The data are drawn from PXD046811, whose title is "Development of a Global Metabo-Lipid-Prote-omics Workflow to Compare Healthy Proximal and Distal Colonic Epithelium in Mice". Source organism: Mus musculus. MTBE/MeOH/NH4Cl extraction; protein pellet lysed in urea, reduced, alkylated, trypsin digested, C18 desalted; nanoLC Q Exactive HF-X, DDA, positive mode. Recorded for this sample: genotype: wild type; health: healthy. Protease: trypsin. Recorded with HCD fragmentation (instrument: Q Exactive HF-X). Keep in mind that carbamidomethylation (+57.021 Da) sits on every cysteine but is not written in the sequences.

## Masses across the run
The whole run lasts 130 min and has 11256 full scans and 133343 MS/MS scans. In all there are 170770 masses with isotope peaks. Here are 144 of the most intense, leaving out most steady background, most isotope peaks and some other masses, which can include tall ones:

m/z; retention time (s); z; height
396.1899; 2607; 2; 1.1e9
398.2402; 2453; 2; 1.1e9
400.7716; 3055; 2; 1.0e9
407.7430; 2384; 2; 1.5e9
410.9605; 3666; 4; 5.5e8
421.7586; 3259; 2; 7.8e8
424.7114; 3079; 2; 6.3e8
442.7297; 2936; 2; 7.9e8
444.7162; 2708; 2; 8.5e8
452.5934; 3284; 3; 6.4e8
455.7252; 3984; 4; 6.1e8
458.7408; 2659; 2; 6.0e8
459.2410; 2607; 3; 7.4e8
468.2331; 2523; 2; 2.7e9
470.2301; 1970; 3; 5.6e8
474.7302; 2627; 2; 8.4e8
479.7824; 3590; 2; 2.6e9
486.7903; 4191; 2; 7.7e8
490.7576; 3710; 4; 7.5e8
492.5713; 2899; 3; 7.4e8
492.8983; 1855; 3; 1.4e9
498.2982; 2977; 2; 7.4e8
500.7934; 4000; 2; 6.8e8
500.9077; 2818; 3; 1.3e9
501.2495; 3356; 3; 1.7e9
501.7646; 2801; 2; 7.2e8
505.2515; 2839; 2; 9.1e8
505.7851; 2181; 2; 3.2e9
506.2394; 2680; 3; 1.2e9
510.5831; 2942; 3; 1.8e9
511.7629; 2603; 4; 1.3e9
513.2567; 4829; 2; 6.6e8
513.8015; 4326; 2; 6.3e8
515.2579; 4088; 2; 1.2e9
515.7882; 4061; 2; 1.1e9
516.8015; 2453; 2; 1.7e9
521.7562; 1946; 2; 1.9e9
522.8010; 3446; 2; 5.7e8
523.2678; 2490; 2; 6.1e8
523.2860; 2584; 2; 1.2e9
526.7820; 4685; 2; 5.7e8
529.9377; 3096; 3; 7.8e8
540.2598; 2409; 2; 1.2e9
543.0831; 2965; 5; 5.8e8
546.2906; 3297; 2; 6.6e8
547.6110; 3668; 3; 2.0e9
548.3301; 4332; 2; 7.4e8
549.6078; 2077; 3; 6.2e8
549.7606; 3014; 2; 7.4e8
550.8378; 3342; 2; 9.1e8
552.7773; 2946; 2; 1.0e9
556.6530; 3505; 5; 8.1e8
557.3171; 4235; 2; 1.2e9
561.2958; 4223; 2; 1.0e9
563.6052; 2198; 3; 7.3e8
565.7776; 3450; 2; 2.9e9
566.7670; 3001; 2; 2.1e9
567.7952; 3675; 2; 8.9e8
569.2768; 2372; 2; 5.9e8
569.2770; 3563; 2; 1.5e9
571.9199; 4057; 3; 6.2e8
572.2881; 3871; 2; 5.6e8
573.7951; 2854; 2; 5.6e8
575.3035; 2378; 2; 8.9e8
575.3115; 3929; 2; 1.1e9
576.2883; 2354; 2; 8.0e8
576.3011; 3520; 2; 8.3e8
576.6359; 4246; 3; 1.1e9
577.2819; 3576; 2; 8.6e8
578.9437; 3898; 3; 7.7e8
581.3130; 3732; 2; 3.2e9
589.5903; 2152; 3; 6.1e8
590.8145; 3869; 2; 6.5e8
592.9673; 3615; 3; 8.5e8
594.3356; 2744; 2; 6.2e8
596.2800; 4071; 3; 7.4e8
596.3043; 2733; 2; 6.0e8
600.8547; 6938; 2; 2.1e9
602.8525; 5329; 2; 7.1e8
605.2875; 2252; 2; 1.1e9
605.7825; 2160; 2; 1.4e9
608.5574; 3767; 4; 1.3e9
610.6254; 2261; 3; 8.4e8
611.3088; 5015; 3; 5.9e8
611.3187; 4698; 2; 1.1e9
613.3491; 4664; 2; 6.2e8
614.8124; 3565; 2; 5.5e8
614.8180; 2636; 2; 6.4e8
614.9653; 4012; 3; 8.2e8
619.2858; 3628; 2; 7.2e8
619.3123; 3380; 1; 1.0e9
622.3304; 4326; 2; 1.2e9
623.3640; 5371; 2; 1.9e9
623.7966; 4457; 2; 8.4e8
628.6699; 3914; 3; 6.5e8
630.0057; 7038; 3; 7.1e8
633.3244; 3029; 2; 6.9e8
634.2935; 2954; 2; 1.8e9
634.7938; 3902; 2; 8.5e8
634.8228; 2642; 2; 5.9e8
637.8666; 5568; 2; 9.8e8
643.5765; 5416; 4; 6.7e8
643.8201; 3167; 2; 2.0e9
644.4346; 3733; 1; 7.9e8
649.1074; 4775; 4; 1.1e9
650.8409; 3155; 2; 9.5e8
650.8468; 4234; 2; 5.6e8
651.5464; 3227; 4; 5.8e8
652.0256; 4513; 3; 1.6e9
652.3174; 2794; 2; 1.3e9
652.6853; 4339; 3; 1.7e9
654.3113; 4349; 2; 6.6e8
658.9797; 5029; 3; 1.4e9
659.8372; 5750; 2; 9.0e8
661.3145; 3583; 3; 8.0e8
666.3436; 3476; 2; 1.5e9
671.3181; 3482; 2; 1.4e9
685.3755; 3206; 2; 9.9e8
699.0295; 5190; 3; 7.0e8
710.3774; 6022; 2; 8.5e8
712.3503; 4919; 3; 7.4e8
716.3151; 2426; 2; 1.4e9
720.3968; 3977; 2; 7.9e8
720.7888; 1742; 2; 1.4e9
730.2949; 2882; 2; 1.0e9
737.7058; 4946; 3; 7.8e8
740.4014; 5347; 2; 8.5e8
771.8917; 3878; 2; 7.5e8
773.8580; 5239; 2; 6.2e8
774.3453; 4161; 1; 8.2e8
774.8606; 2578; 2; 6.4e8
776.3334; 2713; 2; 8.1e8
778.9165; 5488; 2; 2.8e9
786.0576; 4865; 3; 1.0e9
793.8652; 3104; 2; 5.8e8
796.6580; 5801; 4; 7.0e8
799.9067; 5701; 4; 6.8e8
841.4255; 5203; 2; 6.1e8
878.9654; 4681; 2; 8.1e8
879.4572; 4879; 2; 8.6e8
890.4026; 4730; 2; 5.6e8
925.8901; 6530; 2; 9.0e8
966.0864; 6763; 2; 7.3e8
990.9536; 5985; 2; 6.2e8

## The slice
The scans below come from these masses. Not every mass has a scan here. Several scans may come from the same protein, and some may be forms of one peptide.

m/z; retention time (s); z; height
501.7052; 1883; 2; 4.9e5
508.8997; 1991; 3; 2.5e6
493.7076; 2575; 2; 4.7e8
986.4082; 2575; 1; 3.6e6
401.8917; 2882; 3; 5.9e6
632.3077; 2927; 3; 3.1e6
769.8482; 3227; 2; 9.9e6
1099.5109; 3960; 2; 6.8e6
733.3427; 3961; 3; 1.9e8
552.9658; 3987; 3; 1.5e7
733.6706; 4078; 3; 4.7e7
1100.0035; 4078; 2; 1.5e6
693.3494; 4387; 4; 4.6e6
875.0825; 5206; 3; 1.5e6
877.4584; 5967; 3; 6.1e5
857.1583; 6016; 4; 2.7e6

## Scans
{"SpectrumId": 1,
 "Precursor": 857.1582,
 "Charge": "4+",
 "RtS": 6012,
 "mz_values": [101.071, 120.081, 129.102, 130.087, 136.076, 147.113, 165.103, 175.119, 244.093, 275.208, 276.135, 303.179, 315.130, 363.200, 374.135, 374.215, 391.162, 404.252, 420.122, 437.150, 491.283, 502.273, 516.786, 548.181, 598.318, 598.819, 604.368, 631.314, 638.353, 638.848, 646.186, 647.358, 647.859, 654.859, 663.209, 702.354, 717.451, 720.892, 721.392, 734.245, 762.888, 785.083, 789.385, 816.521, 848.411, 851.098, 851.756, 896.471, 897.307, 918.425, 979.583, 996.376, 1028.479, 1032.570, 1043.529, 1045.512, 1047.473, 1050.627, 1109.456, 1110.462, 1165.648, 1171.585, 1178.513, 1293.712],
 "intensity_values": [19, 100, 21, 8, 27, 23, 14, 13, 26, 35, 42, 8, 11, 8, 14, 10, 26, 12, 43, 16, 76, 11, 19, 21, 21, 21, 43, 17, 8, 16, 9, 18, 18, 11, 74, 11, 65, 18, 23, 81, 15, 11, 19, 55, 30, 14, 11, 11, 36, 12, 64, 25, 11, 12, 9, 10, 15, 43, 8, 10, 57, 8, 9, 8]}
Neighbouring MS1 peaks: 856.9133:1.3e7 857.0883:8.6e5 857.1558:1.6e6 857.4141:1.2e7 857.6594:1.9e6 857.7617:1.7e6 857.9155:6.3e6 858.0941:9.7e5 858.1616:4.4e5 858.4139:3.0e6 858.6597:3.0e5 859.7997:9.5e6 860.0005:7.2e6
Assigned peaks: {"175.119": "y1 +R", "303.179": "y2 +Q", "374.215": "y3 +A", "502.273": "y4 +Q", "631.314": "y5 +E", "702.354": "y6 +A", "789.385": "y7 +S", "918.425": "y8 +E", "1047.473": "y9 +E", "1178.513": "y10 +M", "1032.570": "b9", "516.786": "b9++", "598.318": "b10++ +Y", "654.859": "b11++ +L", "315.130": "int(ADQ)", "101.071": "imm Q", "120.081": "imm F", "136.076": "imm Y", "598.819": "b10++ iso1"}
Match: AFIHHELLAYLYSSADQSSLMEESAEQAQR via the M+1 peak
Confidence in the match: 85%
Source protein: Dynamin-2 (Dnm2, P39054)

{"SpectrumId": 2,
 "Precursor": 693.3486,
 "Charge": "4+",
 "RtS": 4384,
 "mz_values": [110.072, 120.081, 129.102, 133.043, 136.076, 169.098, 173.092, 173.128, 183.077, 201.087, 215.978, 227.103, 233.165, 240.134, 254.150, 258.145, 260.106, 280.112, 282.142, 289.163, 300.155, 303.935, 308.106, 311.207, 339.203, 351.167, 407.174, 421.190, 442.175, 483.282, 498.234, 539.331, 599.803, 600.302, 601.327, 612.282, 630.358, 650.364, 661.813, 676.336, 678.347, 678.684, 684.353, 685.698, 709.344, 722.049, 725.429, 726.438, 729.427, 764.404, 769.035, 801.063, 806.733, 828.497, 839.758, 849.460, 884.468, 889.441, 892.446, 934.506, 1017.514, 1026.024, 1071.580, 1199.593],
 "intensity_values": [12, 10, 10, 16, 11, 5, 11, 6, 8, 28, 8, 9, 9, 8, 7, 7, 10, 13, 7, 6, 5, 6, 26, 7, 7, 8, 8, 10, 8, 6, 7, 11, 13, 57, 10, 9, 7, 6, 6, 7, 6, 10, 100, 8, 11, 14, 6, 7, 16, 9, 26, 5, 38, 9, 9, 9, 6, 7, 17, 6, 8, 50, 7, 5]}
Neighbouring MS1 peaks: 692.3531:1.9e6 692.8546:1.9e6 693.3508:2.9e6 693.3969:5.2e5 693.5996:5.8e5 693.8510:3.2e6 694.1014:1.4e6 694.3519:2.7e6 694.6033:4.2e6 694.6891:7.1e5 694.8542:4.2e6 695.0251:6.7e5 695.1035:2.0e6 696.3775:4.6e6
Assigned peaks: {"289.163": "y3 +GGR", "630.358": "y6 +LVE", "729.427": "y7 +V", "828.497": "y8 +V", "483.282": "y9++ +H", "884.468": "y16++", "1026.024": "y19++ +PGE", "684.353": "y19+++", "722.049": "y20+++ +I", "201.087": "b2 +EA", "300.155": "b3 +V", "1017.514": "y19-NH3++", "183.077": "b2-H2O", "282.142": "b3-H2O", "442.175": "b4-H2O", "173.092": "a2", "407.174": "int(VCF)", "421.190": "int(CFI)", "110.072": "imm H", "120.081": "imm F", "133.043": "imm C(cam)"}
Match: EAVCFIPGEGHTLQEHHVVLVEGGR
Confidence in the match: 90%
Source protein: Small ribosomal subunit protein uS12m (Mrps12, O35680)

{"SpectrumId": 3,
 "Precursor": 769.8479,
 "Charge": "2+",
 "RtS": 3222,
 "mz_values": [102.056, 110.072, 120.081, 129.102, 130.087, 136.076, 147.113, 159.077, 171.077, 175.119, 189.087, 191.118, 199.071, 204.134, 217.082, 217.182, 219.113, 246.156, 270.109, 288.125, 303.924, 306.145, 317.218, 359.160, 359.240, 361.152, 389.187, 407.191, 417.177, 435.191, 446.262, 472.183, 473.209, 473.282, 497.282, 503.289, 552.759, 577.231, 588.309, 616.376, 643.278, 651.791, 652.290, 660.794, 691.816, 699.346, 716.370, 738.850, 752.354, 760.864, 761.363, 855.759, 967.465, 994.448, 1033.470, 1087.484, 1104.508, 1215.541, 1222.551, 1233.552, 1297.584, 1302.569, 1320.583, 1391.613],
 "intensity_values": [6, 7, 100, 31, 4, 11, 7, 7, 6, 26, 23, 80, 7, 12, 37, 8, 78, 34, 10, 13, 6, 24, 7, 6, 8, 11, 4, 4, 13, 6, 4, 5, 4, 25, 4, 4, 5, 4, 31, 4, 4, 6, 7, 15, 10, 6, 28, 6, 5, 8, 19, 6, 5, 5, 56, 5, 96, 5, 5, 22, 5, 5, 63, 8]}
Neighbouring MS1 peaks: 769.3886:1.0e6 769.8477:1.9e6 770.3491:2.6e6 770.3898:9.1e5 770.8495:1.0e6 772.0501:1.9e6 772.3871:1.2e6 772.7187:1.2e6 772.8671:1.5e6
Assigned peaks: {"175.119": "y1 +R", "246.156": "y2 +A", "359.240": "y3 +I", "473.282": "y4 +N", "588.309": "y5 +D", "716.370": "y6 +Q", "1033.470": "y9 +N(-nh3)GY", "1104.508": "y10 +A", "552.759": "y10++", "1233.552": "y11 +E", "1320.583": "y12 +S", "660.794": "y12++", "1391.613": "y13 +A", "219.113": "b2 +FA", "306.145": "b3 +S", "435.191": "b4 +E", "699.346": "y6-NH3", "1087.484": "y10-NH3", "1215.541": "y11-H2O", "1302.569": "y12-H2O", "651.791": "y12-H2O++", "417.177": "b4-H2O", "191.118": "a2", "407.191": "a4", "159.077": "int(AS)", "189.087": "int(SE-CO)", "199.071": "int(SE-H2O)", "217.082": "int(SE)", "102.056": "imm E", "120.081": "imm F", "136.076": "imm Y", "652.290": "y12-H2O++ iso1"}
Match: FASEAN(-nh3)GYQDNIAR
Confidence in the match: 70%
Source protein: Desmin (Des, P31001), if the peptide is right

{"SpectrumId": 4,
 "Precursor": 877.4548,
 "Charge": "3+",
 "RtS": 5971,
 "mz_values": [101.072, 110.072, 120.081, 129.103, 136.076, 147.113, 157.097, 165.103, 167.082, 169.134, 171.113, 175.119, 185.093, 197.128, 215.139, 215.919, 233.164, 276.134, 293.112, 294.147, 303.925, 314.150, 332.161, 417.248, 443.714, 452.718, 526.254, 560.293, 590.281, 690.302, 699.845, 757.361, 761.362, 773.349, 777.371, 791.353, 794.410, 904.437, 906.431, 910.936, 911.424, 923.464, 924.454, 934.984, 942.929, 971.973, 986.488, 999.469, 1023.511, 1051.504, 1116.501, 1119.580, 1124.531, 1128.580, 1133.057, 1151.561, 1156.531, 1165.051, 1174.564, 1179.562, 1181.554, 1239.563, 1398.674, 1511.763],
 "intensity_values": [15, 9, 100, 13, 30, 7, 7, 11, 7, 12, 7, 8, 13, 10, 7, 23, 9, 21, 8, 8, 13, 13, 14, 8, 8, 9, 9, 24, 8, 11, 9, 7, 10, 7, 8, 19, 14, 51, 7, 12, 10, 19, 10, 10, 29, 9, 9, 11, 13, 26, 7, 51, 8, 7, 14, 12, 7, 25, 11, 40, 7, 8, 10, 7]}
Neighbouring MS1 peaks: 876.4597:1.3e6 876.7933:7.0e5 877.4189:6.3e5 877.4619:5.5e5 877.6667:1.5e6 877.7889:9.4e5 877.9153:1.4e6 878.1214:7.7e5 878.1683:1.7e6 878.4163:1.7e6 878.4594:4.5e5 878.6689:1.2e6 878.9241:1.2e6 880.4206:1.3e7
Assigned peaks: {"175.119": "y1 +R", "794.410": "y6", "923.464": "y7 +E", "1119.580": "y9 +PV", "560.293": "y9++", "171.113": "b2 +LG", "757.361": "b8", "1398.674": "b13", "699.845": "b13++", "1511.763": "b14 +I", "906.431": "y7-NH3", "986.488": "y16-NH3++", "101.072": "imm Q", "110.072": "imm H", "136.076": "imm Y"}
Match: LGLGDSVDLHVYEIPVEYQTVQR
Confidence in the match: 90%
Source protein: Pyroglutamyl-peptidase 1 (Pgpep1, Q9ESW8)
Apparently also in the isolation window: FRCPETLFQPSFIGMESAGIHETTYNSIM(ox)K [z=4] - y1 147.113, y2 294.147, b5 690.302, b6 791.353, b7 904.437, b8 1051.504, b9 1179.562, y10 1239.563

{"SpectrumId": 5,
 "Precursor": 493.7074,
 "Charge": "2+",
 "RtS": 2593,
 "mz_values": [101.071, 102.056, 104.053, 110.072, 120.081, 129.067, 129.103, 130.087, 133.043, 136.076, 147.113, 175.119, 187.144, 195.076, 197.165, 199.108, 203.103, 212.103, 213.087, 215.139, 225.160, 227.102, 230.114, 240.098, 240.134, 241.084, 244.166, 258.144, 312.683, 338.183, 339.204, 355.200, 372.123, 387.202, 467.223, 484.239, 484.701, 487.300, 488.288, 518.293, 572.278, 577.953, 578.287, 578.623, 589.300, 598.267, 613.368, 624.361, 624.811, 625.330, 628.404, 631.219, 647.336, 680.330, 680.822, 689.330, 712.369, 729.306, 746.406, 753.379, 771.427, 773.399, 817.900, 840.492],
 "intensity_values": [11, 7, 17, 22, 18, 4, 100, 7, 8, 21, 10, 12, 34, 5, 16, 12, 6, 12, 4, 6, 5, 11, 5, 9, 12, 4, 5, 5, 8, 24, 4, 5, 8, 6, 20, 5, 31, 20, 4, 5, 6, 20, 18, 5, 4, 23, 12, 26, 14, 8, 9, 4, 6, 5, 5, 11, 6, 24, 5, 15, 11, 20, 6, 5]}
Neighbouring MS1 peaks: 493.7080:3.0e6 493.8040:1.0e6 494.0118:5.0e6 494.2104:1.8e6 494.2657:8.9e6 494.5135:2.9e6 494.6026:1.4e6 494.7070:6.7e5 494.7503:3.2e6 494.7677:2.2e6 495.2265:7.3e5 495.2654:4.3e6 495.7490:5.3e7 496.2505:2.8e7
Assigned peaks: {"175.119": "y1 +R", "338.183": "y2 +Y", "467.223": "y3 +E", "598.267": "y4 +M", "729.306": "y5 +M", "240.098": "b2-H2O", "241.084": "b2-NH3", "372.123": "b3-NH3", "631.219": "b5-H2O", "101.071": "a1", "230.114": "a2", "484.701": "prec-H2O++", "102.056": "imm E", "104.053": "imm M", "136.076": "imm Y"}
Match: QEMMEYR
Confidence in the match: 99%
Source protein: Desmin (Des, P31001)

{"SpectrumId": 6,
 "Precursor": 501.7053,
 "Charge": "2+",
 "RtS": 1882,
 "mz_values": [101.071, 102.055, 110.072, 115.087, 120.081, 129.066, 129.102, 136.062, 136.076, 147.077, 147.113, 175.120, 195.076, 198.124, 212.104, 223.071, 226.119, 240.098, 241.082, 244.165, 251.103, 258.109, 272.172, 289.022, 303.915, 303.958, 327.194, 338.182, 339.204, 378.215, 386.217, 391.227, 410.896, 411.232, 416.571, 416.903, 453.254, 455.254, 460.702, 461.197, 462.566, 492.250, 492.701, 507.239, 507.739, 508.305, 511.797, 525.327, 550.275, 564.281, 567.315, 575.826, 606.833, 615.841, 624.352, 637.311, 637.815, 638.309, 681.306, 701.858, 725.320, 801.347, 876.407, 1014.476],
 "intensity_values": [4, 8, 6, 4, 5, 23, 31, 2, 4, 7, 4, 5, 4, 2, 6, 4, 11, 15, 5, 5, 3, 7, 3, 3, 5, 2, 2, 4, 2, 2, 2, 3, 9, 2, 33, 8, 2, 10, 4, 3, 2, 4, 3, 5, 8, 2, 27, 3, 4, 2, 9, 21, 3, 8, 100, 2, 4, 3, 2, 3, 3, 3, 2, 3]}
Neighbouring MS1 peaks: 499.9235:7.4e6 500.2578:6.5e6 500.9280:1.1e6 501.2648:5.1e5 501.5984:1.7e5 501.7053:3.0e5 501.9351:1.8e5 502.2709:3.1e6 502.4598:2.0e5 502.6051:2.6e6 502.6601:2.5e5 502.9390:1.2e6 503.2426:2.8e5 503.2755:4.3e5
Assigned peaks: {"175.120": "y1 +R", "338.182": "y2 +Y", "258.109": "b2 +QE", "681.306": "y5-CH4SO", "240.098": "b2-H2O", "241.082": "b2-NH3", "101.071": "a1", "492.701": "prec-H2O++", "102.055": "imm E", "136.076": "imm Y"}
Match: QEMM(ox)EYR
Confidence in the match: 70%
Runners-up: QEM(ox)MEYR, 20%
Source protein: Desmin (Des, P31001)

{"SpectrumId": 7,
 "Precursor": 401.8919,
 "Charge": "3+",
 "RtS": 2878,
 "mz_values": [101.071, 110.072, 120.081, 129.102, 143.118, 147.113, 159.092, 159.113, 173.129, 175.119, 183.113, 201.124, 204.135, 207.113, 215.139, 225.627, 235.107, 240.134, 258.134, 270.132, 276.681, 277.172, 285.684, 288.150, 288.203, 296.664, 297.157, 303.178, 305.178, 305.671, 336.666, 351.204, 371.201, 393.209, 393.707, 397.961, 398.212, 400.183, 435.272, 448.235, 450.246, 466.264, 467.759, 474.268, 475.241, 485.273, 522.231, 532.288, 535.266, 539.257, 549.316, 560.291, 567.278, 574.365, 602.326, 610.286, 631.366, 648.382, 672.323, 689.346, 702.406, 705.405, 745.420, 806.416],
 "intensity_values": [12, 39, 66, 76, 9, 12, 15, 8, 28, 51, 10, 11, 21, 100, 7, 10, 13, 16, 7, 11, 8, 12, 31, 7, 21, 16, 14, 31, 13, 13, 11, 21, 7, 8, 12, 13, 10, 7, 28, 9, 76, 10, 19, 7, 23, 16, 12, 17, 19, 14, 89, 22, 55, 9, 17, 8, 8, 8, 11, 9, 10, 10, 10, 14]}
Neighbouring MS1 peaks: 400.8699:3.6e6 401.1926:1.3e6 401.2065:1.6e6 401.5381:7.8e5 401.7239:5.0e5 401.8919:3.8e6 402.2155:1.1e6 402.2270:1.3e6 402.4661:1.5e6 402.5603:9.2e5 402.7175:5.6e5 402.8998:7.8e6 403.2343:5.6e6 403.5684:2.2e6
Assigned peaks: {"175.119": "y1 +R", "288.203": "y2 +L", "435.272": "y3 +F", "549.316": "y4 +N", "648.382": "y5 +V", "705.405": "y6 +G", "371.201": "b3 +QKN", "532.288": "y4-NH3", "240.134": "b2-NH3", "120.081": "b2-H2O++", "539.257": "b5-NH3", "270.132": "b5-NH3++", "101.071": "a1"}
Match: QKNQGVNFLR
Confidence in the match: 99%
Source protein: Charged multivesicular body protein 1B1 (Chmp1b1, Q99LU0)

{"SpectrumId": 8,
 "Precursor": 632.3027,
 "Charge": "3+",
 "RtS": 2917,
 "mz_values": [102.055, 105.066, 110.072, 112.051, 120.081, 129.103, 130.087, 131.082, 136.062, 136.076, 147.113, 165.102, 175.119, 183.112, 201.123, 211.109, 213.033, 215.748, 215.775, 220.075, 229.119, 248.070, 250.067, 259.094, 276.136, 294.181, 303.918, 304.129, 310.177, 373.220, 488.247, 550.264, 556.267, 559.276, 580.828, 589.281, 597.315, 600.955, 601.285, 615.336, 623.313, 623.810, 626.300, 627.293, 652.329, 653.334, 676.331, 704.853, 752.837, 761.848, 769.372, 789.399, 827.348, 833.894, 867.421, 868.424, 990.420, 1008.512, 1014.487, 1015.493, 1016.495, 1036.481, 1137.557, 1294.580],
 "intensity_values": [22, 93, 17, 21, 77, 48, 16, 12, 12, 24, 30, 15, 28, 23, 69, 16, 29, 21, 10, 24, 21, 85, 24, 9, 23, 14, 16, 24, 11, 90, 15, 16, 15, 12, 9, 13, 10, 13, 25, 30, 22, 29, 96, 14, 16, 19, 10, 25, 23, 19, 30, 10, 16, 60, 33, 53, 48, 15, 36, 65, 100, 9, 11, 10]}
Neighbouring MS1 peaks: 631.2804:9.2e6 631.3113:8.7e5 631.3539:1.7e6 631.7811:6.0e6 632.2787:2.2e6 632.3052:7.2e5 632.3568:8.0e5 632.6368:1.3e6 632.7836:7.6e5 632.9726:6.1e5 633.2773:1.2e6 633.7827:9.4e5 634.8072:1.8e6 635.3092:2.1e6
Assigned peaks: {"175.119": "y1 +R", "373.220": "y3 +PT", "488.247": "y4 +D", "559.276": "y9++", "704.853": "y11++ +YK", "769.372": "y12++ +E", "833.894": "y13++ +E", "556.267": "y13+++", "229.119": "b2 +EV", "761.848": "b12++", "550.264": "y9-H2O++", "211.109": "b2-H2O", "589.281": "b9-H2O++", "752.837": "b12-H2O++", "102.055": "a1", "201.123": "a2", "626.300": "prec-H2O+++", "120.081": "imm F", "136.076": "imm Y"}
Match: EVEEYKNFRPDDPTR
Confidence in the match: 99%
Source protein: Dynamin-2 (Dnm2, P39054)

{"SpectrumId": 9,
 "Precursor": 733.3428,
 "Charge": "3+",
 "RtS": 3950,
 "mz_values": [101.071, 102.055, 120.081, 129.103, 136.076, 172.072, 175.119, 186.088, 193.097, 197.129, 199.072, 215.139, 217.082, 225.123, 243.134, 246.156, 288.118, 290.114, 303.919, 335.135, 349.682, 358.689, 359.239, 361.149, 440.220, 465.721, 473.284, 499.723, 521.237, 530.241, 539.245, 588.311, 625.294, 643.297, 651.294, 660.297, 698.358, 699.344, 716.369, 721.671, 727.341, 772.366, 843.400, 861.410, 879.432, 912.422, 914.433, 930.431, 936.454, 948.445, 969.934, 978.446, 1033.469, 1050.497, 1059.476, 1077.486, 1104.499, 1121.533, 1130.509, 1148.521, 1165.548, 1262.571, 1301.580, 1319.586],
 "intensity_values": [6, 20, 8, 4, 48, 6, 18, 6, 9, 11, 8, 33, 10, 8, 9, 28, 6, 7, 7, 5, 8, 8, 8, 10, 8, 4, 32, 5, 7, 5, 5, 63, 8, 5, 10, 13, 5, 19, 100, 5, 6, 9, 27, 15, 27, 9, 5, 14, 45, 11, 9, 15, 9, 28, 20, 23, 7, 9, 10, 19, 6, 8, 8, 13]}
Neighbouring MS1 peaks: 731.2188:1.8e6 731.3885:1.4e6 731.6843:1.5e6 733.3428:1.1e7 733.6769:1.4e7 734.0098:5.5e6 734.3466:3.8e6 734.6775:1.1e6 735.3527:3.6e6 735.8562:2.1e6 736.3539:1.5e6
Assigned peaks: {"175.119": "y1 +R", "246.156": "y2 +A", "359.239": "y3 +I", "473.284": "y4 +N", "588.311": "y5 +D", "716.369": "y6 +Q", "358.689": "y6++", "879.432": "y7 +Y", "440.220": "y7++", "936.454": "y8 +G", "1050.497": "y9 +N", "1121.533": "y10 +A", "978.446": "y17++", "243.134": "b2 +EL", "861.410": "b7", "948.445": "b8 +S", "1077.486": "b9 +E", "539.245": "b9++", "1148.521": "b10 +A", "1262.571": "b11 +N", "1319.586": "b12 +G", "660.297": "b12++", "698.358": "y6-H2O", "699.344": "y6-NH3", "349.682": "y6-H2O++", "1033.469": "y9-NH3", "1104.499": "y10-NH3", "969.934": "y17-NH3++", "225.123": "b2-H2O", "625.294": "b5-H2O", "772.366": "b6-H2O", "843.400": "b7-H2O", "930.431": "b8-H2O", "465.721": "b8-H2O++", "1059.476": "b9-H2O", "530.241": "b9-H2O++", "1130.509": "b10-H2O", "1301.580": "b12-H2O", "651.294": "b12-H2O++", "102.055": "a1", "215.139": "a2", "727.341": "prec-H2O+++", "172.072": "int(NG)", "186.088": "int(AN)", "199.072": "int(SE-H2O)", "217.082": "int(SE)", "288.118": "int(ASE)", "335.135": "int(NGY)", "101.071": "imm Q", "120.081": "imm F", "136.076": "imm Y"}
Match: ELEDRFASEANGYQDNIAR
Confidence in the match: 99%
Source protein: Desmin (Des, P31001)

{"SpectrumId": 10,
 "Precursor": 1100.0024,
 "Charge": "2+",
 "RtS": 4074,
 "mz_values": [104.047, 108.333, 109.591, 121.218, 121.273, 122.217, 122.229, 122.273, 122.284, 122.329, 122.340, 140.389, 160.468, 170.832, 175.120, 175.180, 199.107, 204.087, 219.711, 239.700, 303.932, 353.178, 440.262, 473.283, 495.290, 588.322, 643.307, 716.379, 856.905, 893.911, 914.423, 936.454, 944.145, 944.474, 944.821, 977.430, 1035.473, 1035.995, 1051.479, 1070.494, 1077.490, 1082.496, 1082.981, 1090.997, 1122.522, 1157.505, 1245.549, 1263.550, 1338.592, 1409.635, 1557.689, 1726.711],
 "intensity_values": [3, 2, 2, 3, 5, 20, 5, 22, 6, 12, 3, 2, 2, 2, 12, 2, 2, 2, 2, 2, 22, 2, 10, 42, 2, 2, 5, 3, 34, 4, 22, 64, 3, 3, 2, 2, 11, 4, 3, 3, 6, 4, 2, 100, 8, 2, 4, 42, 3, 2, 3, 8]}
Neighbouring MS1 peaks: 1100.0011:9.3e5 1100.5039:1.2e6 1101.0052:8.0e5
Compared with scan 9, this peptide measures about 0.98 Da heavier. The peaks in common include scan 9's b9, y1, y4, y6 and y8. Shifted by that mass: that scan's b11 to 1263.550, y9 to 1051.479, y10 to 1122.522.
Assigned peaks: {"175.120": "y1 +R", "473.283": "y4 +NIA", "716.379": "y6 +QD", "936.454": "y8 +GY", "1051.479": "y9 +N(deam)", "1122.522": "y10 +A", "1338.592": "y12 +SE", "1409.635": "y13 +A", "856.905": "y15++ +RF", "914.423": "y16++ +D", "1035.473": "y18++ +LE", "643.307": "b5", "1077.490": "b9", "1263.550": "b11 +AN(deam)", "1726.711": "b15", "977.430": "b17++ +NI", "1245.549": "b11-H2O", "1090.997": "prec-H2O++"}
Match: ELEDRFASEAN(deam)GYQDNIAR
Confidence in the match: 99%
Source protein: Desmin (Des, P31001)

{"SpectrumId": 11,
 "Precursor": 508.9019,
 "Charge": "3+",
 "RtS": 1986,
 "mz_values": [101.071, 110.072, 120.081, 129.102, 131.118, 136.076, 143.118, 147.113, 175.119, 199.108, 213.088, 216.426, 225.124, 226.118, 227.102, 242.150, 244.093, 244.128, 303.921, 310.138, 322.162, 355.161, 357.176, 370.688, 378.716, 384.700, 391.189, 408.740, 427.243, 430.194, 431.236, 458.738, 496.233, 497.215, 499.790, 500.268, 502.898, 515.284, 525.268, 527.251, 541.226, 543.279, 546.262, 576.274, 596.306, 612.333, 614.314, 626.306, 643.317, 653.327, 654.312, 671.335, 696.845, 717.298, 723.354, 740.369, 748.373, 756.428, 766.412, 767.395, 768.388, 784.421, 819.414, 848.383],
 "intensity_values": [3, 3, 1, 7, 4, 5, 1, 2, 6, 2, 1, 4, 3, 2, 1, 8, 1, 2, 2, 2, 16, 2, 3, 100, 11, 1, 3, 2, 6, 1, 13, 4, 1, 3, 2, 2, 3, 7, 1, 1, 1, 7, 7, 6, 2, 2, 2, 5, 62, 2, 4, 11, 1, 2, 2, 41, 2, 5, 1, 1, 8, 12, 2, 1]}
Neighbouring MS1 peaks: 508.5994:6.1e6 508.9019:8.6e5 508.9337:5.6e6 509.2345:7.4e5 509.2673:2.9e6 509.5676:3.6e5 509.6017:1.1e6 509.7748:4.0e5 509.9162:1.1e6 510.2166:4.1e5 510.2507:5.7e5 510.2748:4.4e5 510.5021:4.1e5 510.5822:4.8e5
Assigned peaks: {"175.119": "y1 +R", "391.189": "y3 +TD", "576.274": "y5 +GQ", "848.383": "y8 +GSQ", "213.088": "b2-NH3", "496.233": "b4-H2O", "497.215": "b4-NH3", "717.298": "b6-NH3", "101.071": "a1", "502.898": "prec-H2O+++", "110.072": "imm H", "120.081": "imm F", "136.076": "imm Y"}
Match: QTFHYGSQGQTDR
Confidence in the match: 90%
Source protein: Sialate O-acetylesterase (Siae, P70665)

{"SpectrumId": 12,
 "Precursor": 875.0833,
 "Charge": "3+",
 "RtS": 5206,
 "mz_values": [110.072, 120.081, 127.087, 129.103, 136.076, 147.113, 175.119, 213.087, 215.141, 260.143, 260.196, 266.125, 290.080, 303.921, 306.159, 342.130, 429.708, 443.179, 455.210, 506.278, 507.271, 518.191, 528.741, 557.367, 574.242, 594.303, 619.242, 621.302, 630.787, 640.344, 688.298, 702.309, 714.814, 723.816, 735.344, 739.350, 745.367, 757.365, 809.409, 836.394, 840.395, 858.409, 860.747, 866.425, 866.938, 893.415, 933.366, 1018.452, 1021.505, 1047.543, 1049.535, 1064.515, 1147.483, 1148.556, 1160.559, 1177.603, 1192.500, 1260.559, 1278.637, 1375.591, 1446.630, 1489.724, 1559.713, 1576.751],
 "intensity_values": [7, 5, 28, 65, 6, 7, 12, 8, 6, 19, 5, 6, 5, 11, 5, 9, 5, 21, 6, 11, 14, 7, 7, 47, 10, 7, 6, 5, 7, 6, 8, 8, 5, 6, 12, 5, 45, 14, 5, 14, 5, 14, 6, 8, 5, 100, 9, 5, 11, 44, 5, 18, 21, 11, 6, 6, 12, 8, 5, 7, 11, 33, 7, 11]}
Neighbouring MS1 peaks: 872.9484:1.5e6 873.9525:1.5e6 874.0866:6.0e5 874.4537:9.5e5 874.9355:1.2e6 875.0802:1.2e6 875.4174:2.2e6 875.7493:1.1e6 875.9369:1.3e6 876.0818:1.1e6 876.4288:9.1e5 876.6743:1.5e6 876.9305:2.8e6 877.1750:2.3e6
Assigned peaks: {"175.119": "y1 +R", "306.159": "y2 +M", "506.278": "y4 +SL", "621.302": "y5 +D", "735.344": "y6 +N", "836.394": "y7 +T", "893.415": "y8 +G", "1064.515": "y9 +K(carb)", "1177.603": "y10 +L", "266.125": "b2 +HQ", "507.271": "b4 +IQ", "594.303": "b5 +S", "757.365": "b6 +Y", "858.409": "b7 +T", "429.708": "b7++", "1018.452": "b8 +C", "1147.483": "b9 +E", "574.242": "b9++", "1260.559": "b10 +I", "630.787": "b10++", "1375.591": "b11 +D", "688.298": "b11++", "1446.630": "b12 +A", "723.816": "b12++", "1559.713": "b13 +L", "1160.559": "y10-NH3", "739.350": "b6-H2O", "840.395": "b7-H2O", "714.814": "b12-H2O++", "290.080": "int(CE)", "518.191": "int(CEID)", "110.072": "imm H", "136.076": "imm Y"}
Match: HQIQSYTCEIDALK(carb)GTNDSLMR
Confidence in the match: 90%
Source protein: Desmin (Des, P31001)

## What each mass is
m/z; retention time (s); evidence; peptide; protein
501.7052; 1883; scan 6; QEMM(ox)EYR (site uncertain); Des
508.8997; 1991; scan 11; QTFHYGSQGQTDR; Siae
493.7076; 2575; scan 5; QEMMEYR; Des
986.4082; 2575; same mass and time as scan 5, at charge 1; QEMMEYR; Des
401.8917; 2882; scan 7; QKNQGVNFLR; Chmp1b1
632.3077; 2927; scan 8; EVEEYKNFRPDDPTR; Dnm2
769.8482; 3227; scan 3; FASEAN(-nh3)GYQDNIAR (uncertain); Des, if the peptide is right
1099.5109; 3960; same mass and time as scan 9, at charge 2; ELEDRFASEANGYQDNIAR; Des
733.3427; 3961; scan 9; ELEDRFASEANGYQDNIAR; Des
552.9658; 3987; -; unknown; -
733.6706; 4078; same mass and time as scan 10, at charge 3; ELEDRFASEAN(deam)GYQDNIAR; Des
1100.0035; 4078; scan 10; ELEDRFASEAN(deam)GYQDNIAR; Des
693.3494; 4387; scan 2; EAVCFIPGEGHTLQEHHVVLVEGGR; Mrps12
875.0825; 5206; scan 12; HQIQSYTCEIDALK(carb)GTNDSLMR; Des
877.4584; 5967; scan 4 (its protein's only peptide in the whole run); LGLGDSVDLHVYEIPVEYQTVQR; Pgpep1 (rests on one peptide)
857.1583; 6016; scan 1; AFIHHELLAYLYSSADQSSLMEESAEQAQR via the M+1 peak; Dnm2

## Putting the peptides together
- Scans 1 and 8: 2 peptides of Dynamin-2 (Dnm2, P39054). These scans cover residues 310-324 and 689-718 of its 870 residues.
- Scans 5, 6, 9, 10 and 12: 3 peptides of Desmin (Des, P31001). These scans cover residues 318-346 and 350-368 of its 469 residues. Scan 3 may belong here too.